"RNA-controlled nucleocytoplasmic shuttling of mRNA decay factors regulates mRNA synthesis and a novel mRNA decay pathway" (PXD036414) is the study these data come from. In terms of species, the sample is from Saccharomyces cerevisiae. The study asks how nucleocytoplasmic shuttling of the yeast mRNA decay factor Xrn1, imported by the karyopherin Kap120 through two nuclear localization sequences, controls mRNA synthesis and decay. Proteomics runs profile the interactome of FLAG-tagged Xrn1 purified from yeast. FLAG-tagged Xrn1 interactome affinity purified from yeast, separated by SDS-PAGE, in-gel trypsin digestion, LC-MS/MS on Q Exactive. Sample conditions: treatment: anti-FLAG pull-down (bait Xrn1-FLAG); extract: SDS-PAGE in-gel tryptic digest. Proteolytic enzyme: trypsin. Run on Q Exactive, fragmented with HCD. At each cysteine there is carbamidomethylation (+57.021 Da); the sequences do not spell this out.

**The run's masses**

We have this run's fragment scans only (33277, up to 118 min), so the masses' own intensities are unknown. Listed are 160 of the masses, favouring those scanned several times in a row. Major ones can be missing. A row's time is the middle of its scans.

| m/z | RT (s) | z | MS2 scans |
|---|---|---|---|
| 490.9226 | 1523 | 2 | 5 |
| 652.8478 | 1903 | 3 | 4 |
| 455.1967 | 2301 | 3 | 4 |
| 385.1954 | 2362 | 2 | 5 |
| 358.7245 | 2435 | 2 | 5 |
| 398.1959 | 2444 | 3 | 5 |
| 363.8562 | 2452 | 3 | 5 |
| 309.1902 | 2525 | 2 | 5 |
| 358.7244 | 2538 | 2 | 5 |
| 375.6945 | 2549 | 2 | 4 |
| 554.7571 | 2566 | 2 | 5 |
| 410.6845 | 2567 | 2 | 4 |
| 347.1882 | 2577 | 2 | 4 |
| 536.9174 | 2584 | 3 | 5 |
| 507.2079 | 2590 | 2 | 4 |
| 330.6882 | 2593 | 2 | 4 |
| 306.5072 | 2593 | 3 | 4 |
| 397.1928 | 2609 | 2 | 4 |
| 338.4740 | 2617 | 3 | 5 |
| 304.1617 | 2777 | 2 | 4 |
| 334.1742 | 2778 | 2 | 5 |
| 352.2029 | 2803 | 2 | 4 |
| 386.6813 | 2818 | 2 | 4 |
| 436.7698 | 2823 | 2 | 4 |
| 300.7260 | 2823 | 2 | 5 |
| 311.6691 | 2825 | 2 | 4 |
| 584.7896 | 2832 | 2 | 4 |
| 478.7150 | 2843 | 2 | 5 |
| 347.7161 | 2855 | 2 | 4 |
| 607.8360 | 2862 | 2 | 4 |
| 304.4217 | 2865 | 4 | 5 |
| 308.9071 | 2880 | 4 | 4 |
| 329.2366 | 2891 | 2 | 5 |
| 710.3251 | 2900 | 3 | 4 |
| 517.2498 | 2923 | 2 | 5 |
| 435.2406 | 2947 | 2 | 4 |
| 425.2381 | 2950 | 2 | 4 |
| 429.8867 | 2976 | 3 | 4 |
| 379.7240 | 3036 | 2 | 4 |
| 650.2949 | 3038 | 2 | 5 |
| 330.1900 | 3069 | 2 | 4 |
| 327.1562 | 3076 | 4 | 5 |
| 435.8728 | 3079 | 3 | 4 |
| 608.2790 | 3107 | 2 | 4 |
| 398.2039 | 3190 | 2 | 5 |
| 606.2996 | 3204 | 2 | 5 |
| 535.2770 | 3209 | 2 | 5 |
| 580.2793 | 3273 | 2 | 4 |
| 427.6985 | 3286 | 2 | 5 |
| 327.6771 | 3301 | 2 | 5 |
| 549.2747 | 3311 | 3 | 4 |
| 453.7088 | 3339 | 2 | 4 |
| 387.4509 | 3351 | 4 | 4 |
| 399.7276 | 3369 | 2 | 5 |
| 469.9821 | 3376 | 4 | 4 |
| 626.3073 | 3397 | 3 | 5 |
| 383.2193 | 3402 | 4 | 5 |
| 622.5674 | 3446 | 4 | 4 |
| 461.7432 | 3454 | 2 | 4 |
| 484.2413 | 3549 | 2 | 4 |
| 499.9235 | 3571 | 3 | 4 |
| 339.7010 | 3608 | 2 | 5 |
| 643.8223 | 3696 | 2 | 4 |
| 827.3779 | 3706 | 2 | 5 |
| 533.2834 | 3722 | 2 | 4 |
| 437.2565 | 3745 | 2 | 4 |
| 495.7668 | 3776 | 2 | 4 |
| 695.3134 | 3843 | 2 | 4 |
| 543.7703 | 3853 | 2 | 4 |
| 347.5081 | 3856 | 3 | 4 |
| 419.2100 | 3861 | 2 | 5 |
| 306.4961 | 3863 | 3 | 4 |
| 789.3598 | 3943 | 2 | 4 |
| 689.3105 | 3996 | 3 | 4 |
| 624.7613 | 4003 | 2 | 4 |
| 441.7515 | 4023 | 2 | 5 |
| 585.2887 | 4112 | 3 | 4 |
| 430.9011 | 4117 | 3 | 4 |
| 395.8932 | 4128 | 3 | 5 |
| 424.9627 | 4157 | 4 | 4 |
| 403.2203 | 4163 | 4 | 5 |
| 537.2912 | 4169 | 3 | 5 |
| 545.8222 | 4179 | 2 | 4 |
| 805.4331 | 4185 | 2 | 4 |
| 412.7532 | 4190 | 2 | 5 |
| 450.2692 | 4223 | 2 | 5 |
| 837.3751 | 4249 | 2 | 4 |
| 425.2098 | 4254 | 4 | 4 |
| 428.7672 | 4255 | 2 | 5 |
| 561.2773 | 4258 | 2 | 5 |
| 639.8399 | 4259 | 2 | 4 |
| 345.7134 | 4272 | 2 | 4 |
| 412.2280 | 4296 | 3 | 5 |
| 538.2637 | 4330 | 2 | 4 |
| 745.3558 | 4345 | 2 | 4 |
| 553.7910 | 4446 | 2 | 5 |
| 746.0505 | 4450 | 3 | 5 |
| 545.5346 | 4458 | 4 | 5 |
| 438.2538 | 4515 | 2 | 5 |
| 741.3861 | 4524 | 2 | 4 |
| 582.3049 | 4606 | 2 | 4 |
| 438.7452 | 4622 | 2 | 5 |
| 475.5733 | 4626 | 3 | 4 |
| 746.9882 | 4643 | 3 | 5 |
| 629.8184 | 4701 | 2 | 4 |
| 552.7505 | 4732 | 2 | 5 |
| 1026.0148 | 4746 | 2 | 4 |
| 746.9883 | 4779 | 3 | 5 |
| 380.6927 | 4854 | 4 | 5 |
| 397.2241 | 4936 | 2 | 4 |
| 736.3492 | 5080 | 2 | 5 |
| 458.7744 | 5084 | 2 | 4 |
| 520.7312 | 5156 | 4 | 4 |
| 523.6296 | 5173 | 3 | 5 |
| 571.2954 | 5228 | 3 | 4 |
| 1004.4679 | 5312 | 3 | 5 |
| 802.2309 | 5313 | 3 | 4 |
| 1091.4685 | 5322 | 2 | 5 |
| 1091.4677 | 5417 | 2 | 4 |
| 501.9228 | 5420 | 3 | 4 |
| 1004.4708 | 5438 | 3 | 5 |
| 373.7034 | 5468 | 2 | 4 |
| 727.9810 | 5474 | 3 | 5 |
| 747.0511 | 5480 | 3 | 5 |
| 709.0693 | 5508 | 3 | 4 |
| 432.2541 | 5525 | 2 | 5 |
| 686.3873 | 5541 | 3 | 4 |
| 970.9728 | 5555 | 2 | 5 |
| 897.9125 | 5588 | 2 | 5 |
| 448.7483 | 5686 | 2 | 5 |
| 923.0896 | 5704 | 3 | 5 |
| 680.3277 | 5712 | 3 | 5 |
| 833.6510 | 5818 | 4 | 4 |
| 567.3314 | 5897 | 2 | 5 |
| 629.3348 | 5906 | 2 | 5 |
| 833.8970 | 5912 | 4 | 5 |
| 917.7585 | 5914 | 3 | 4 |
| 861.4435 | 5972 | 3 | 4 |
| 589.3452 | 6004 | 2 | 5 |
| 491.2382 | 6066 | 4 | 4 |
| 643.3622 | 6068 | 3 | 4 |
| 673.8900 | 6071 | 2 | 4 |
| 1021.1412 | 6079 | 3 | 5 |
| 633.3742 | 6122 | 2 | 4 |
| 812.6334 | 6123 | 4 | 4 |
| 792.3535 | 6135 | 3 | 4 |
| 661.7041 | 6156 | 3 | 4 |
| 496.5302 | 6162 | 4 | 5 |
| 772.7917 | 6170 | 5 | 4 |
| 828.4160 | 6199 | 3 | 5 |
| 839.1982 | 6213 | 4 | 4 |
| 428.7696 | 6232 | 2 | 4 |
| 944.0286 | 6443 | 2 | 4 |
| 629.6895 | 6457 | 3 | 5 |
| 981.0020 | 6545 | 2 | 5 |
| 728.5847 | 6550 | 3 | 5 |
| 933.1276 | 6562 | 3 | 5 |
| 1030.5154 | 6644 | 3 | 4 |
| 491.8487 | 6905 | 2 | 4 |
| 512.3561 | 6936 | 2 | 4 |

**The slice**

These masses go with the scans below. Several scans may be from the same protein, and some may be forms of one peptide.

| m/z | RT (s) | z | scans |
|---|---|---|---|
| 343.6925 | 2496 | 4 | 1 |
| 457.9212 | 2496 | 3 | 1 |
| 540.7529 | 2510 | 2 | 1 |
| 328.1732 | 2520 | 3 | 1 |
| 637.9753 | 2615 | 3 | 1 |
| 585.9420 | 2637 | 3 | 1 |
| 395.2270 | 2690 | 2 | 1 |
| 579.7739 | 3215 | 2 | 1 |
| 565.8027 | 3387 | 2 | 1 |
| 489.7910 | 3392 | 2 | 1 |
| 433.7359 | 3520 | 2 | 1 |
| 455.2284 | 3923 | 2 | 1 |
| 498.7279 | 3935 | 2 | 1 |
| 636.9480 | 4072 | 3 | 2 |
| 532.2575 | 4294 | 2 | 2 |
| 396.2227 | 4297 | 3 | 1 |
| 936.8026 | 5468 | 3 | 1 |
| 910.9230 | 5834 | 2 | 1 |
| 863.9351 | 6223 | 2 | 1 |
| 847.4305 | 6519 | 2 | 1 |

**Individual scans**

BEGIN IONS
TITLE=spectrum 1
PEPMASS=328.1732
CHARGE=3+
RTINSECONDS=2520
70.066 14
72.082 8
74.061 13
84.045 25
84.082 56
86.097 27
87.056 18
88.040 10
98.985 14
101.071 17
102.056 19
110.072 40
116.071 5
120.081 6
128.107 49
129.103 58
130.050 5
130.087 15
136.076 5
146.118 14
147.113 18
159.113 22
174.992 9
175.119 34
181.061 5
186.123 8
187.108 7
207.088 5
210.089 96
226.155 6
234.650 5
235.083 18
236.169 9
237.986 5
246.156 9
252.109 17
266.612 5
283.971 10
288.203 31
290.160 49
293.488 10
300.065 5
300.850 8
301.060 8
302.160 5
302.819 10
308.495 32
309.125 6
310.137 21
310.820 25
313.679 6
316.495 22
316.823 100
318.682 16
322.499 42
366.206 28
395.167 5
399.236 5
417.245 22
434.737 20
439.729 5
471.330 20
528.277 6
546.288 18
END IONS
Proposed peptide: NHGKEEIR
Reliability: high
Interpreted peaks:
immonium E-H2O 84.045
immonium K-NH3 84.082
immonium L/I 86.097
a1 87.056
immonium E 102.056
immonium H 110.072
y1 175.119
b2-NH3 235.083
b2 252.109
y2 288.203
y7^3 290.160
parent-NH3^3 322.499
y6^2 366.206
y3-H2O 399.236
y3 417.245
y7^2 434.737
y4-H2O 528.277
y4 546.288

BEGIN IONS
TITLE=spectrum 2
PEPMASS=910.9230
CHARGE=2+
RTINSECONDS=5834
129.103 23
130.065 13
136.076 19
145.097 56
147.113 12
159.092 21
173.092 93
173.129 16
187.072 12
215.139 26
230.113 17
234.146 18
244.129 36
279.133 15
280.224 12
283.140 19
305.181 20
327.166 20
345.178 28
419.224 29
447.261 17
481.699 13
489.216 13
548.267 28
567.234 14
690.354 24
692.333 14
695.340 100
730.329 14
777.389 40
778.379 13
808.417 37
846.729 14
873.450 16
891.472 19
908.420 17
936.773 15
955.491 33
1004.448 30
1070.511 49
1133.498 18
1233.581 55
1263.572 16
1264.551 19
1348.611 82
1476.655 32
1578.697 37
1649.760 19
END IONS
Proposed peptide: TAATQDYDFIFENASK
Reliability: high
Interpreted peaks:
y1-H2O 129.103
immonium Y 136.076
a2 145.097
y1 147.113
b2 173.092
internal TQ 230.113
y2 234.146
b3 244.129
y3 305.181
b4-H2O 327.166
b4 345.178
y4 419.224
y5 548.267
y6 695.340
y12-NH3^2 730.329
y7 808.417
y8 955.491
y9 1070.511
y10 1233.581
y11 1348.611
y12 1476.655

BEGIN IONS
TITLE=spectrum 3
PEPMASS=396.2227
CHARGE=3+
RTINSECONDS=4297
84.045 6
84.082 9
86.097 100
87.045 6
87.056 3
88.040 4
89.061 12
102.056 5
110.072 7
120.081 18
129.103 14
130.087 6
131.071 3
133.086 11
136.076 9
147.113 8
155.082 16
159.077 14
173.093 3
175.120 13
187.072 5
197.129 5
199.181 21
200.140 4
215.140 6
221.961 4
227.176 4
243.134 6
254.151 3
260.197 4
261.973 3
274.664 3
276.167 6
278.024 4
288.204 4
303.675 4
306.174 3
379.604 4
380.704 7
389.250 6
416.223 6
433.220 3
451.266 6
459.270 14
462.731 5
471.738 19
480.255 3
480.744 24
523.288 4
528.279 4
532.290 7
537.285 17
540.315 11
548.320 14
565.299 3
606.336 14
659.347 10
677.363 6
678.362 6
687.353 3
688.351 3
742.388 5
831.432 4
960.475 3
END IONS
Proposed peptide: none found

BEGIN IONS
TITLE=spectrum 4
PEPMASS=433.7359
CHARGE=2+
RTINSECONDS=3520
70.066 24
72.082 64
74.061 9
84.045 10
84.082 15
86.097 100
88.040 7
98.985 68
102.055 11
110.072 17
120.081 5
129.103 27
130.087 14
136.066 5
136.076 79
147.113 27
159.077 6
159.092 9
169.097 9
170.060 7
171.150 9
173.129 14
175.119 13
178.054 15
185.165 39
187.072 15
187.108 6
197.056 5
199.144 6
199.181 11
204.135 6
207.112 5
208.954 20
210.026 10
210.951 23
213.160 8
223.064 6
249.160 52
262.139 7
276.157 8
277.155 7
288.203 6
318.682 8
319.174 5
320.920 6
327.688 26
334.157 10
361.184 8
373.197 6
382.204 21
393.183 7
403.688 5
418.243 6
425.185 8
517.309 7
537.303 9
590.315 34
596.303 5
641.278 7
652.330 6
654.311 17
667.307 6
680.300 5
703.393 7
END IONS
Proposed peptide: YINSIEK
Reliability: fairly high
Interpreted peaks:
immonium E-H2O 84.045
immonium K-NH3 84.082
immonium L/I 86.097
immonium E 102.055
y1-H2O 129.103
y1-NH3 130.087
immonium Y 136.076
y1 147.113
a2 249.160
y2 276.157
b2 277.155
y5 590.315
y6 703.393

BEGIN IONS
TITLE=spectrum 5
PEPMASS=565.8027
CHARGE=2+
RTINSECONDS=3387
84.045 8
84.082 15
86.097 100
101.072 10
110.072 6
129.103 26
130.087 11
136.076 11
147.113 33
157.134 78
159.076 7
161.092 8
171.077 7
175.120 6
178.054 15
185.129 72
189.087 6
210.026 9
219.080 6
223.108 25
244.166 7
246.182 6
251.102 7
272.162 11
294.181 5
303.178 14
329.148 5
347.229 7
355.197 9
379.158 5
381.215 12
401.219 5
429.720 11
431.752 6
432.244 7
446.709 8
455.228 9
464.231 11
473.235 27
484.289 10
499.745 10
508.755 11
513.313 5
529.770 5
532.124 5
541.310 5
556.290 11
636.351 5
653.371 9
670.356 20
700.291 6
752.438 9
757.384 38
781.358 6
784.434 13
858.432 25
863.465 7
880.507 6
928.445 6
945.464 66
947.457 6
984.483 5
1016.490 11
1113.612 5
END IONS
Proposed peptide: SYQVQQHLK
Reliability: low
Interpreted peaks:
immonium Q-NH3 84.045
immonium K-NH3 84.082
immonium L/I 86.097
immonium Q 101.072
immonium H 110.072
y1-H2O 129.103
y1-NH3 130.087
immonium Y 136.076
y1 147.113
a2 223.108
b2 251.102
b3 379.158
y7-NH3^2 432.244
y5-NH3 636.351
y5 653.371
y6 752.438
y7-NH3 863.465
y7 880.507
b8 984.483

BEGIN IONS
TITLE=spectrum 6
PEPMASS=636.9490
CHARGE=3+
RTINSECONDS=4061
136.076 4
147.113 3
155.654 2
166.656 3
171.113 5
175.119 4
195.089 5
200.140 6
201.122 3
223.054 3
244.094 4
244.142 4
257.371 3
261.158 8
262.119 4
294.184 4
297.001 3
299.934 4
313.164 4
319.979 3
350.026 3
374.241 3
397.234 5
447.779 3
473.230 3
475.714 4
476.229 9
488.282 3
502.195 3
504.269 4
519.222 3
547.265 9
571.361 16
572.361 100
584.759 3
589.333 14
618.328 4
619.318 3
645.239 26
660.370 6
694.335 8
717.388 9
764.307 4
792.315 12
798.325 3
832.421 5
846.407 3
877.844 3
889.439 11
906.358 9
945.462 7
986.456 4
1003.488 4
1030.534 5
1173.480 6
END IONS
Proposed peptide: unassigned

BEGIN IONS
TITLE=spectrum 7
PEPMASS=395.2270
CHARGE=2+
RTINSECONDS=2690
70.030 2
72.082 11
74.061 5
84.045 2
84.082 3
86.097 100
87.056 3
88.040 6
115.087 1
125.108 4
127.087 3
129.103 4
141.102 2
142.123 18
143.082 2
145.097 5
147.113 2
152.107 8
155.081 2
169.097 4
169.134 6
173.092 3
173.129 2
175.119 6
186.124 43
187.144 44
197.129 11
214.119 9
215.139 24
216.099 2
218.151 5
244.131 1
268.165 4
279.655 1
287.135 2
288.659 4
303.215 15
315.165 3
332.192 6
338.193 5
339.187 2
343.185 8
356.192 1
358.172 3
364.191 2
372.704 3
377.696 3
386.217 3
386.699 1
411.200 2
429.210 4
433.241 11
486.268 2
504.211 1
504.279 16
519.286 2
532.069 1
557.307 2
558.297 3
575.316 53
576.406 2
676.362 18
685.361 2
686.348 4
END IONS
Proposed peptide: LTAATNAK
Reliability: high
Interpreted peaks:
immonium T 74.061
immonium K-NH3 84.082
immonium L/I 86.097
immonium N 87.056
internal AA-CO 115.087
y1-H2O 129.103
internal AA 143.082
internal TA-CO 145.097
y1 147.113
internal TA-H2O 155.081
internal TA 173.092
a2 187.144
b2-H2O 197.129
b2 215.139
internal TN 216.099
y2 218.151
y5-NH3^2 244.131
b3-H2O 268.165
internal ATN 287.135
y3-NH3 315.165
y3 332.192
internal AATN 358.172
y4 433.241
y5-H2O 486.268
y5 504.279
y6-H2O 557.307
y6 575.316
y7 676.362

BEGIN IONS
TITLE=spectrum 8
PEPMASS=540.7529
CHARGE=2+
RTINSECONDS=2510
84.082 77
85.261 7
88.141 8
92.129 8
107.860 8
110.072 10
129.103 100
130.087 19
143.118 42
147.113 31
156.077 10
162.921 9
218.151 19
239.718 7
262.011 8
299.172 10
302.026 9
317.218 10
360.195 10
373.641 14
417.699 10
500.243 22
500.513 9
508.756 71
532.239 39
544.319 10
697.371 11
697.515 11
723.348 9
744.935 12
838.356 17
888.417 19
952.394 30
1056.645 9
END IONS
Proposed peptide: KNDDGSM[Oxidation]VAK
Reliability: high
Interpreted peaks:
immonium K-NH3 84.082
y1-H2O 129.103
y1-NH3 130.087
y1 147.113
y2 218.151
y3 317.218
b7-H2O^2 373.641
parent-CH4SO^2 508.756
parent-NH3^2 532.239
y7 723.348
y8 838.356
y9 952.394

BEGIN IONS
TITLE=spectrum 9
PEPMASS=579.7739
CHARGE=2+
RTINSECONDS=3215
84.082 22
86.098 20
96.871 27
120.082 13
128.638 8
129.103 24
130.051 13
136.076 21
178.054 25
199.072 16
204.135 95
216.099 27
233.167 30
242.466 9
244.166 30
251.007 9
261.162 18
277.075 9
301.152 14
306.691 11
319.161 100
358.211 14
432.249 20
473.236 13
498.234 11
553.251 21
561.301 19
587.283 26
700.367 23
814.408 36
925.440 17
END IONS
Proposed peptide: [Acetyl]-SSQNLNDNPK
Reliability: high
Interpreted peaks:
immonium K-NH3 84.082
immonium L/I 86.098
y1-H2O 129.103
b1 130.051
b2-H2O 199.072
y2 244.166
y3 358.211
y4 473.236
y5 587.283
y6 700.367
y7 814.408
y8-NH3 925.440

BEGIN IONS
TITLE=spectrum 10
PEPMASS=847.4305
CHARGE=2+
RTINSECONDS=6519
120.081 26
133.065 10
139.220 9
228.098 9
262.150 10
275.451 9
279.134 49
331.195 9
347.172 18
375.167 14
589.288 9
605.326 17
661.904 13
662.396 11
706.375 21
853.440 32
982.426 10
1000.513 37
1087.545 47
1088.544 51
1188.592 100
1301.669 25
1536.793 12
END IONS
Proposed peptide: ASSFLTSFFTTLESR
Reliability: high
Interpreted peaks:
immonium F 120.081
b3-H2O 228.098
y2 262.150
b4-H2O 375.167
y5 605.326
y6 706.375
y7 853.440
y8 1000.513
y9 1087.545
y9 M+1 1088.544
y10 1188.592
y11 1301.669

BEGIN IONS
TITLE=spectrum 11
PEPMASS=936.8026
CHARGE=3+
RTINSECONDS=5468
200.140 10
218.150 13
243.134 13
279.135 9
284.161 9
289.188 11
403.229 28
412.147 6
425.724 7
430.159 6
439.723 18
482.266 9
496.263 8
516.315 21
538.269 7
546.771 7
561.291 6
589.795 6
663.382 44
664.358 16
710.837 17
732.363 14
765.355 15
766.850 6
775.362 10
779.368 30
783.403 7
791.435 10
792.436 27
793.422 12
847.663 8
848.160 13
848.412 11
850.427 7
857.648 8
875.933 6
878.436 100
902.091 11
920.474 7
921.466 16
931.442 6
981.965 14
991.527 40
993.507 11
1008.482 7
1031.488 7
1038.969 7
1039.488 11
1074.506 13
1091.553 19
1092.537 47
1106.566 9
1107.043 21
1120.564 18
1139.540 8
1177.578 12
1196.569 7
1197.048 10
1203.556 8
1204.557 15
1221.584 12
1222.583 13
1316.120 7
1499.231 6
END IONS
Proposed peptide: unidentified

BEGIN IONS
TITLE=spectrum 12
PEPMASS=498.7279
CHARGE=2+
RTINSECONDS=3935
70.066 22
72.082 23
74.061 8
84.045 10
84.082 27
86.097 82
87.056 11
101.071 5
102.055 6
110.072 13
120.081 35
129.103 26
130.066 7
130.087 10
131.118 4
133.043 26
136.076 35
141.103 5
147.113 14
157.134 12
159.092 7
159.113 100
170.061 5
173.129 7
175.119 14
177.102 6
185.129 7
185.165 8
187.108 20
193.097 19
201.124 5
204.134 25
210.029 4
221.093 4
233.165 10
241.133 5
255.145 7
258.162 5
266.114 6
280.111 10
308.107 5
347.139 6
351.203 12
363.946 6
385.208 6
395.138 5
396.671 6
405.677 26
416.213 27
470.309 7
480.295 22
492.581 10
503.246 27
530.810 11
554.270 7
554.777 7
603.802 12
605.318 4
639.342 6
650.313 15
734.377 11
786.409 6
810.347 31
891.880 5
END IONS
Proposed peptide: SVCFSPDGK
Reliability: high
Interpreted peaks:
immonium P 70.066
immonium V 72.082
immonium K-NH3 84.082
immonium F 120.081
y1-H2O 129.103
y1-NH3 130.087
immonium C(cam) 133.043
y1 147.113
a2 159.113
b2 187.108
y2 204.134
internal CF-CO 280.111
internal CF 308.107
b3 347.139
internal CFS 395.138
y7-H2O^2 396.671
y7^2 405.677
y4 416.213
y5 503.246
y6 650.313
y7 810.347

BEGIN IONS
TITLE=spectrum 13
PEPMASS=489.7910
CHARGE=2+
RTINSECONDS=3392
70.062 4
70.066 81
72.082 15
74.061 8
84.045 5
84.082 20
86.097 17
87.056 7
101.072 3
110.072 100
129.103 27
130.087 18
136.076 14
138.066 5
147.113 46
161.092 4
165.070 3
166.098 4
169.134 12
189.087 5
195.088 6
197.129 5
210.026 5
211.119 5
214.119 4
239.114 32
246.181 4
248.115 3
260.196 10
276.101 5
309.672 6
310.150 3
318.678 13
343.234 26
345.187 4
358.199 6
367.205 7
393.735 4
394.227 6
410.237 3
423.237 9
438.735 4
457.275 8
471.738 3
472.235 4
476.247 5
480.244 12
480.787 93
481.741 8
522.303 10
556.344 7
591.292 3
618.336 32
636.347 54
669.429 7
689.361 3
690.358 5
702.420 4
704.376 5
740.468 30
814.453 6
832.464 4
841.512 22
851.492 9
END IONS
Proposed peptide: HTAIVNPVK
Reliability: high
Interpreted peaks:
immonium P 70.066
immonium V 72.082
immonium T 74.061
immonium K-NH3 84.082
immonium L/I 86.097
immonium N 87.056
immonium H 110.072
y1-H2O 129.103
y1-NH3 130.087
y1 147.113
internal PV-CO 169.134
internal PV 197.129
a2 211.119
internal VN 214.119
b2 239.114
y2 246.181
b6-H2O^2 309.672
b3 310.150
b6^2 318.678
y3 343.234
b7-H2O^2 358.199
b7^2 367.205
internal VNPV 410.237
b4 423.237
y4 457.275
parent-H2O^2 480.787
b5 522.303
y5 556.344
b6-H2O 618.336
b6 636.347
y6 669.429
y7 740.468
b8-H2O 814.453
b8 832.464
y8 841.512

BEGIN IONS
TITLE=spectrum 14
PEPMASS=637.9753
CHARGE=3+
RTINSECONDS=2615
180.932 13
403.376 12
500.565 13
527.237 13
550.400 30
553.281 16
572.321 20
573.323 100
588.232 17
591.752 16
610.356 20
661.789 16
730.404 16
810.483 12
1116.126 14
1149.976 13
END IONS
Proposed peptide: RKHEEDEEESAKPAEK
Reliability: low
Interpreted peaks:
b8^2 527.237
b9^2 591.752
b11-H2O^2 661.789
y7 730.404

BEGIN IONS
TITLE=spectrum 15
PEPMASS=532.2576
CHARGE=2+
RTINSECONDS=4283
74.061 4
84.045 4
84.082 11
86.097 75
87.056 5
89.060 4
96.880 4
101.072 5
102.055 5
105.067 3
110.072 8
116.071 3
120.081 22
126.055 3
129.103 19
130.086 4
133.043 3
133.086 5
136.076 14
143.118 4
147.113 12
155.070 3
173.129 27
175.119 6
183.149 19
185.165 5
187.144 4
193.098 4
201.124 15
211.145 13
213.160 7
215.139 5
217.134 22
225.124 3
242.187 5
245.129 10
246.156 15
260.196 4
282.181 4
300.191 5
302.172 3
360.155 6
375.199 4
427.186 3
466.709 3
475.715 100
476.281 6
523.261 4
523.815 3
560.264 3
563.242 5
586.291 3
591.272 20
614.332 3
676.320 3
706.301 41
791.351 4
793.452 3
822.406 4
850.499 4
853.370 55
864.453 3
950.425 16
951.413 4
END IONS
Proposed peptide: LPFDSEEAR
Reliability: high
Interpreted peaks:
immonium E-H2O 84.045
immonium L/I 86.097
immonium E 102.055
immonium F 120.081
y1 175.119
a2 183.149
b2 211.145
internal PF-CO 217.134
internal PF 245.129
y2 246.156
internal PFD 360.155
y3 375.199
y7^2 427.186
y8-H2O^2 466.709
y8^2 475.715
y5 591.272
y6 706.301
y7 853.370
y8 950.425

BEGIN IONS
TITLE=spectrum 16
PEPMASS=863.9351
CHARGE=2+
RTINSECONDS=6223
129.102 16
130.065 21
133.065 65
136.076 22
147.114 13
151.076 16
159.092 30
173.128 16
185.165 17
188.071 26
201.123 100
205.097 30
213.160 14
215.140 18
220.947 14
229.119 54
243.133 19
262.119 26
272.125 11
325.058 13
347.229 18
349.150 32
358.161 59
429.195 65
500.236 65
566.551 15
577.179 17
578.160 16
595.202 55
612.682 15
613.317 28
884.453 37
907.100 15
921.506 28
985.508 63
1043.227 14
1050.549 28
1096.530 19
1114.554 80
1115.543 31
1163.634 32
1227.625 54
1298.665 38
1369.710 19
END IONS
Proposed peptide: DIEAALETYNLM[Oxidation]SLK
Reliability: high
Interpreted peaks:
y1-H2O 129.102
immonium Y 136.076
y1 147.114
a2 201.123
internal IE-CO 215.140
b2 229.119
internal IE 243.133
internal EAA 272.125
y3 347.229
b3 358.161
b4 429.195
b5 500.236
b6 613.317
y7 884.453
y8-CH4SO 921.506
y8 985.508
y9-CH4SO 1050.549
y9-H2O 1096.530
y9 1114.554
y10-CH4SO 1163.634
y10 1227.625
y11 1298.665
y12 1369.710

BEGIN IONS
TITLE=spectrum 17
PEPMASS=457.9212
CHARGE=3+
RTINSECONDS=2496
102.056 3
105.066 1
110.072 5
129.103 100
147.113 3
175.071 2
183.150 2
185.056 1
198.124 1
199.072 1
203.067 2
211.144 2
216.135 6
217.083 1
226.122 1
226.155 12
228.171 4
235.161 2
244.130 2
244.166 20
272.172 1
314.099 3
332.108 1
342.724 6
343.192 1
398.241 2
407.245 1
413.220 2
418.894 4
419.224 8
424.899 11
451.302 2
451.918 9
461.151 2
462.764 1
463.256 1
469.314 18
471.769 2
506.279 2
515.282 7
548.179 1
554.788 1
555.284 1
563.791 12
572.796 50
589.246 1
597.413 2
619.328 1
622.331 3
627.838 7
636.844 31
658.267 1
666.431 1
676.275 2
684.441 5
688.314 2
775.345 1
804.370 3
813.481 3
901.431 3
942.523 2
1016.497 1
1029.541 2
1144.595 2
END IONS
Proposed peptide: VKDSEESKPKPK
Reliability: high
Interpreted peaks:
immonium E 102.056
y1-H2O 129.103
y1 147.113
internal DS-CO 175.071
internal DS-H2O 185.056
internal SK-H2O 198.124
internal SE-H2O 199.072
internal DS 203.067
b2-NH3 211.144
internal SK 216.135
internal SE 217.083
y2-H2O 226.155
b2 228.171
y4^2 235.161
internal KD 244.130
y2 244.166
internal DSE-H2O 314.099
internal DSE 332.108
y6^2 342.724
y7-H2O^2 398.241
y7^2 407.245
y11^3 424.899
y4-H2O 451.302
parent-H2O^3 451.918
internal DSEE 461.151
y8-H2O^2 462.764
y8-NH3^2 463.256
y4 469.314
y8^2 471.769
y9-H2O^2 506.279
y9^2 515.282
y10-H2O^2 563.791
y10^2 572.796
y5 597.413
y11-H2O^2 627.838
y11^2 636.844
y6-H2O 666.431
y6 684.441
b6 688.314
b7 775.345
y7 813.481
y8 942.523
y10 1144.595

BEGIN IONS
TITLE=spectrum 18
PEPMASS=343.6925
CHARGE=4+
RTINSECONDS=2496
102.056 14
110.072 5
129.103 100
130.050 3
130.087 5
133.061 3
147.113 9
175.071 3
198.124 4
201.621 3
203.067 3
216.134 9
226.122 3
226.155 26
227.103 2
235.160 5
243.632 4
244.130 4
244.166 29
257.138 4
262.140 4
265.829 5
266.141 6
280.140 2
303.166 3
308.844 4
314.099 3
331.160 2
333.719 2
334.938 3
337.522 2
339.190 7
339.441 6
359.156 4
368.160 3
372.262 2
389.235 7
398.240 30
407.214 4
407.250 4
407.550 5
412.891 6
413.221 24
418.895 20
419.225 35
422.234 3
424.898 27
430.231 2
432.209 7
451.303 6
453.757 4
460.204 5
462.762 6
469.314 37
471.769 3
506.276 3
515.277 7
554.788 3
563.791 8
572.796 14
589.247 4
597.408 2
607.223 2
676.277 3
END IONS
The same neutral mass as scan 17, in a different charge state and at about the same time. Recurring here: that scan's y2, y4, y4^2, y5, y7^2, y8^2, y10^2 and y11^3.
Proposed peptide: VKDSEESKPKPK
Reliability: high
Interpreted peaks:
immonium E 102.056
y1-H2O 129.103
y1-NH3 130.087
y1 147.113
y2-H2O 226.155
y4^2 235.160
y2 244.166
b5^2 280.140
internal KDS 331.160
y6-H2O^2 333.719
parent-H2O^4 339.190
parent-H2O^4 M+1 339.441
y3 372.262
y7-H2O^2 398.240
y7^2 407.250
y11^3 424.898
b4 430.231
y4-H2O 451.303
internal KDSE 460.204
y8-H2O^2 462.762
y4 469.314
y8^2 471.769
y9-H2O^2 506.276
y10-H2O^2 563.791
y10^2 572.796
y5 597.408

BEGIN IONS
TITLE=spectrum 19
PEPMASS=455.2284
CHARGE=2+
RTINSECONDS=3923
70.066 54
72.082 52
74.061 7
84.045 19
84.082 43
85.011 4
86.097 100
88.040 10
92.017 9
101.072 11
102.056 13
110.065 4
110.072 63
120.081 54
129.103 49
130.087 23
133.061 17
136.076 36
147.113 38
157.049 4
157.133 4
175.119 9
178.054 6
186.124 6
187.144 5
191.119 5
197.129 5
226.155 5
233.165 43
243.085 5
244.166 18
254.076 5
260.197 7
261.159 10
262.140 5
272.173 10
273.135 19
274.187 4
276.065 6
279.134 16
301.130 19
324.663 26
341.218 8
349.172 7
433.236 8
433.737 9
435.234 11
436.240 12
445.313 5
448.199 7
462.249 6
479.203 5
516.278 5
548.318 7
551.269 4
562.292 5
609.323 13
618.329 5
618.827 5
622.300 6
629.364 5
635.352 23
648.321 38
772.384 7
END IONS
Proposed peptide: HYFLSDK
Reliability: high
Interpreted peaks:
immonium K-NH3 84.082
immonium L/I 86.097
immonium D 88.040
immonium H 110.072
immonium F 120.081
y1-H2O 129.103
y1-NH3 130.087
immonium Y 136.076
y1 147.113
internal FL-CO 233.165
internal FL 261.159
y2 262.140
a2 273.135
b2 301.130
b5^2 324.663
y3 349.172
b3 448.199
y4 462.249
y5 609.323
b5 648.321
y6 772.384

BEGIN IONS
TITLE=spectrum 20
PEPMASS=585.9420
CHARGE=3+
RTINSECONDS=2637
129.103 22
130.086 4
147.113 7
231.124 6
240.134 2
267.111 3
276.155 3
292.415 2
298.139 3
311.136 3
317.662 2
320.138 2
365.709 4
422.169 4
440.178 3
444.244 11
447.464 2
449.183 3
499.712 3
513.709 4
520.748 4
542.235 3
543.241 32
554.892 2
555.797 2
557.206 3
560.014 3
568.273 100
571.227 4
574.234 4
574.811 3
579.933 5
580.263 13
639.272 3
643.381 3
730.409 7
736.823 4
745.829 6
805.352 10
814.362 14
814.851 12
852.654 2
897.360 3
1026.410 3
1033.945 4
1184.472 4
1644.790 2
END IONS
Proposed peptide: KHEEDEEESAKPAEK
Reliability: high
Interpreted peaks:
y1-H2O 129.103
y1-NH3 130.086
y1 147.113
y2 276.155
internal PAE 298.139
b5-H2O^2 311.136
b5^2 320.138
y7^2 365.709
b7-H2O^2 440.178
y4 444.244
b7^2 449.183
b8^2 513.709
y14^3 543.241
parent-H2O^3 579.933
parent-NH3^3 580.263
b5 639.272
y6 643.381
y7 730.409
y13-H2O^2 736.823
y13^2 745.829
b14^2 805.352
y14^2 814.362
b7 897.360
b8 1026.410
b10 1184.472

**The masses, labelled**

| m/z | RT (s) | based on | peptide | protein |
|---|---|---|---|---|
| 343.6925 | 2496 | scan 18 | VKDSEESKPKPK | FPR4 |
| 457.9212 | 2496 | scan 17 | VKDSEESKPKPK | FPR4 |
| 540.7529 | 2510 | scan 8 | KNDDGSM[Oxidation]VAK | GUS1 |
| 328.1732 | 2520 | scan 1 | NHGKEEIR | RNR1 |
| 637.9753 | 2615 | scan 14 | RKHEEDEEESAKPAEK (uncertain) | FPR4, if the peptide is right |
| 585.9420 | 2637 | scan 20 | KHEEDEEESAKPAEK | FPR4 |
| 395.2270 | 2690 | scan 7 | LTAATNAK | PDC1 (or a close relative) |
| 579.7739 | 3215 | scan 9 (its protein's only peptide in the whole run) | [Acetyl]-SSQNLNDNPK | SLF1 (rests on one peptide) |
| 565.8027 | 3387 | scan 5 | SYQVQQHLK (uncertain) | CUE3, if the peptide is right |
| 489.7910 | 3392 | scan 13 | HTAIVNPVK | GUS1 |
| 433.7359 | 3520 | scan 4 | YINSIEK | UTP10 |
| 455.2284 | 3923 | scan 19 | HYFLSDK | UTP10 |
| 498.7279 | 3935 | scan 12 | SVCFSPDGK | TUP1 |
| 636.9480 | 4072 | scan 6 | unknown | - |
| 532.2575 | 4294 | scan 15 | LPFDSEEAR | RNR1 |
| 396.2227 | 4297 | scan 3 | unknown | - |
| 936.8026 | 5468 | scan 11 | unknown | - |
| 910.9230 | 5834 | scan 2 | TAATQDYDFIFENASK | UTP10 |
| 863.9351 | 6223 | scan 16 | DIEAALETYNLM[Oxidation]SLK | RNR1 |
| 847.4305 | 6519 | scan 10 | ASSFLTSFFTTLESR | UTP10 |

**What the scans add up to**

- Scans 1, 15 and 16: 3 peptides of Ribonucleoside-diphosphate reductase large chain 1 (RNR1, P21524). These scans cover residues 182-196, 317-324 and 521-529 of its 888 residues.
- Scans 2, 4, 10 and 19: 4 peptides of U3 small nucleolar RNA-associated protein 10 (UTP10, P42945). These scans cover residues 39-54, 508-522, 550-556 and 597-603 of its 1769 residues.
- Scans 8 and 13: 2 peptides of Glutamate--tRNA ligase, cytoplasmic (GUS1, P46655). These scans cover residues 512-520 and 586-595 of its 708 residues.
- Scans 17, 18 and 20: 2 peptides of FK506-binding protein 4 (FPR4, Q06205). These scans cover residues 244-258 and 271-282 of its 392 residues. Scan 14 may belong here too.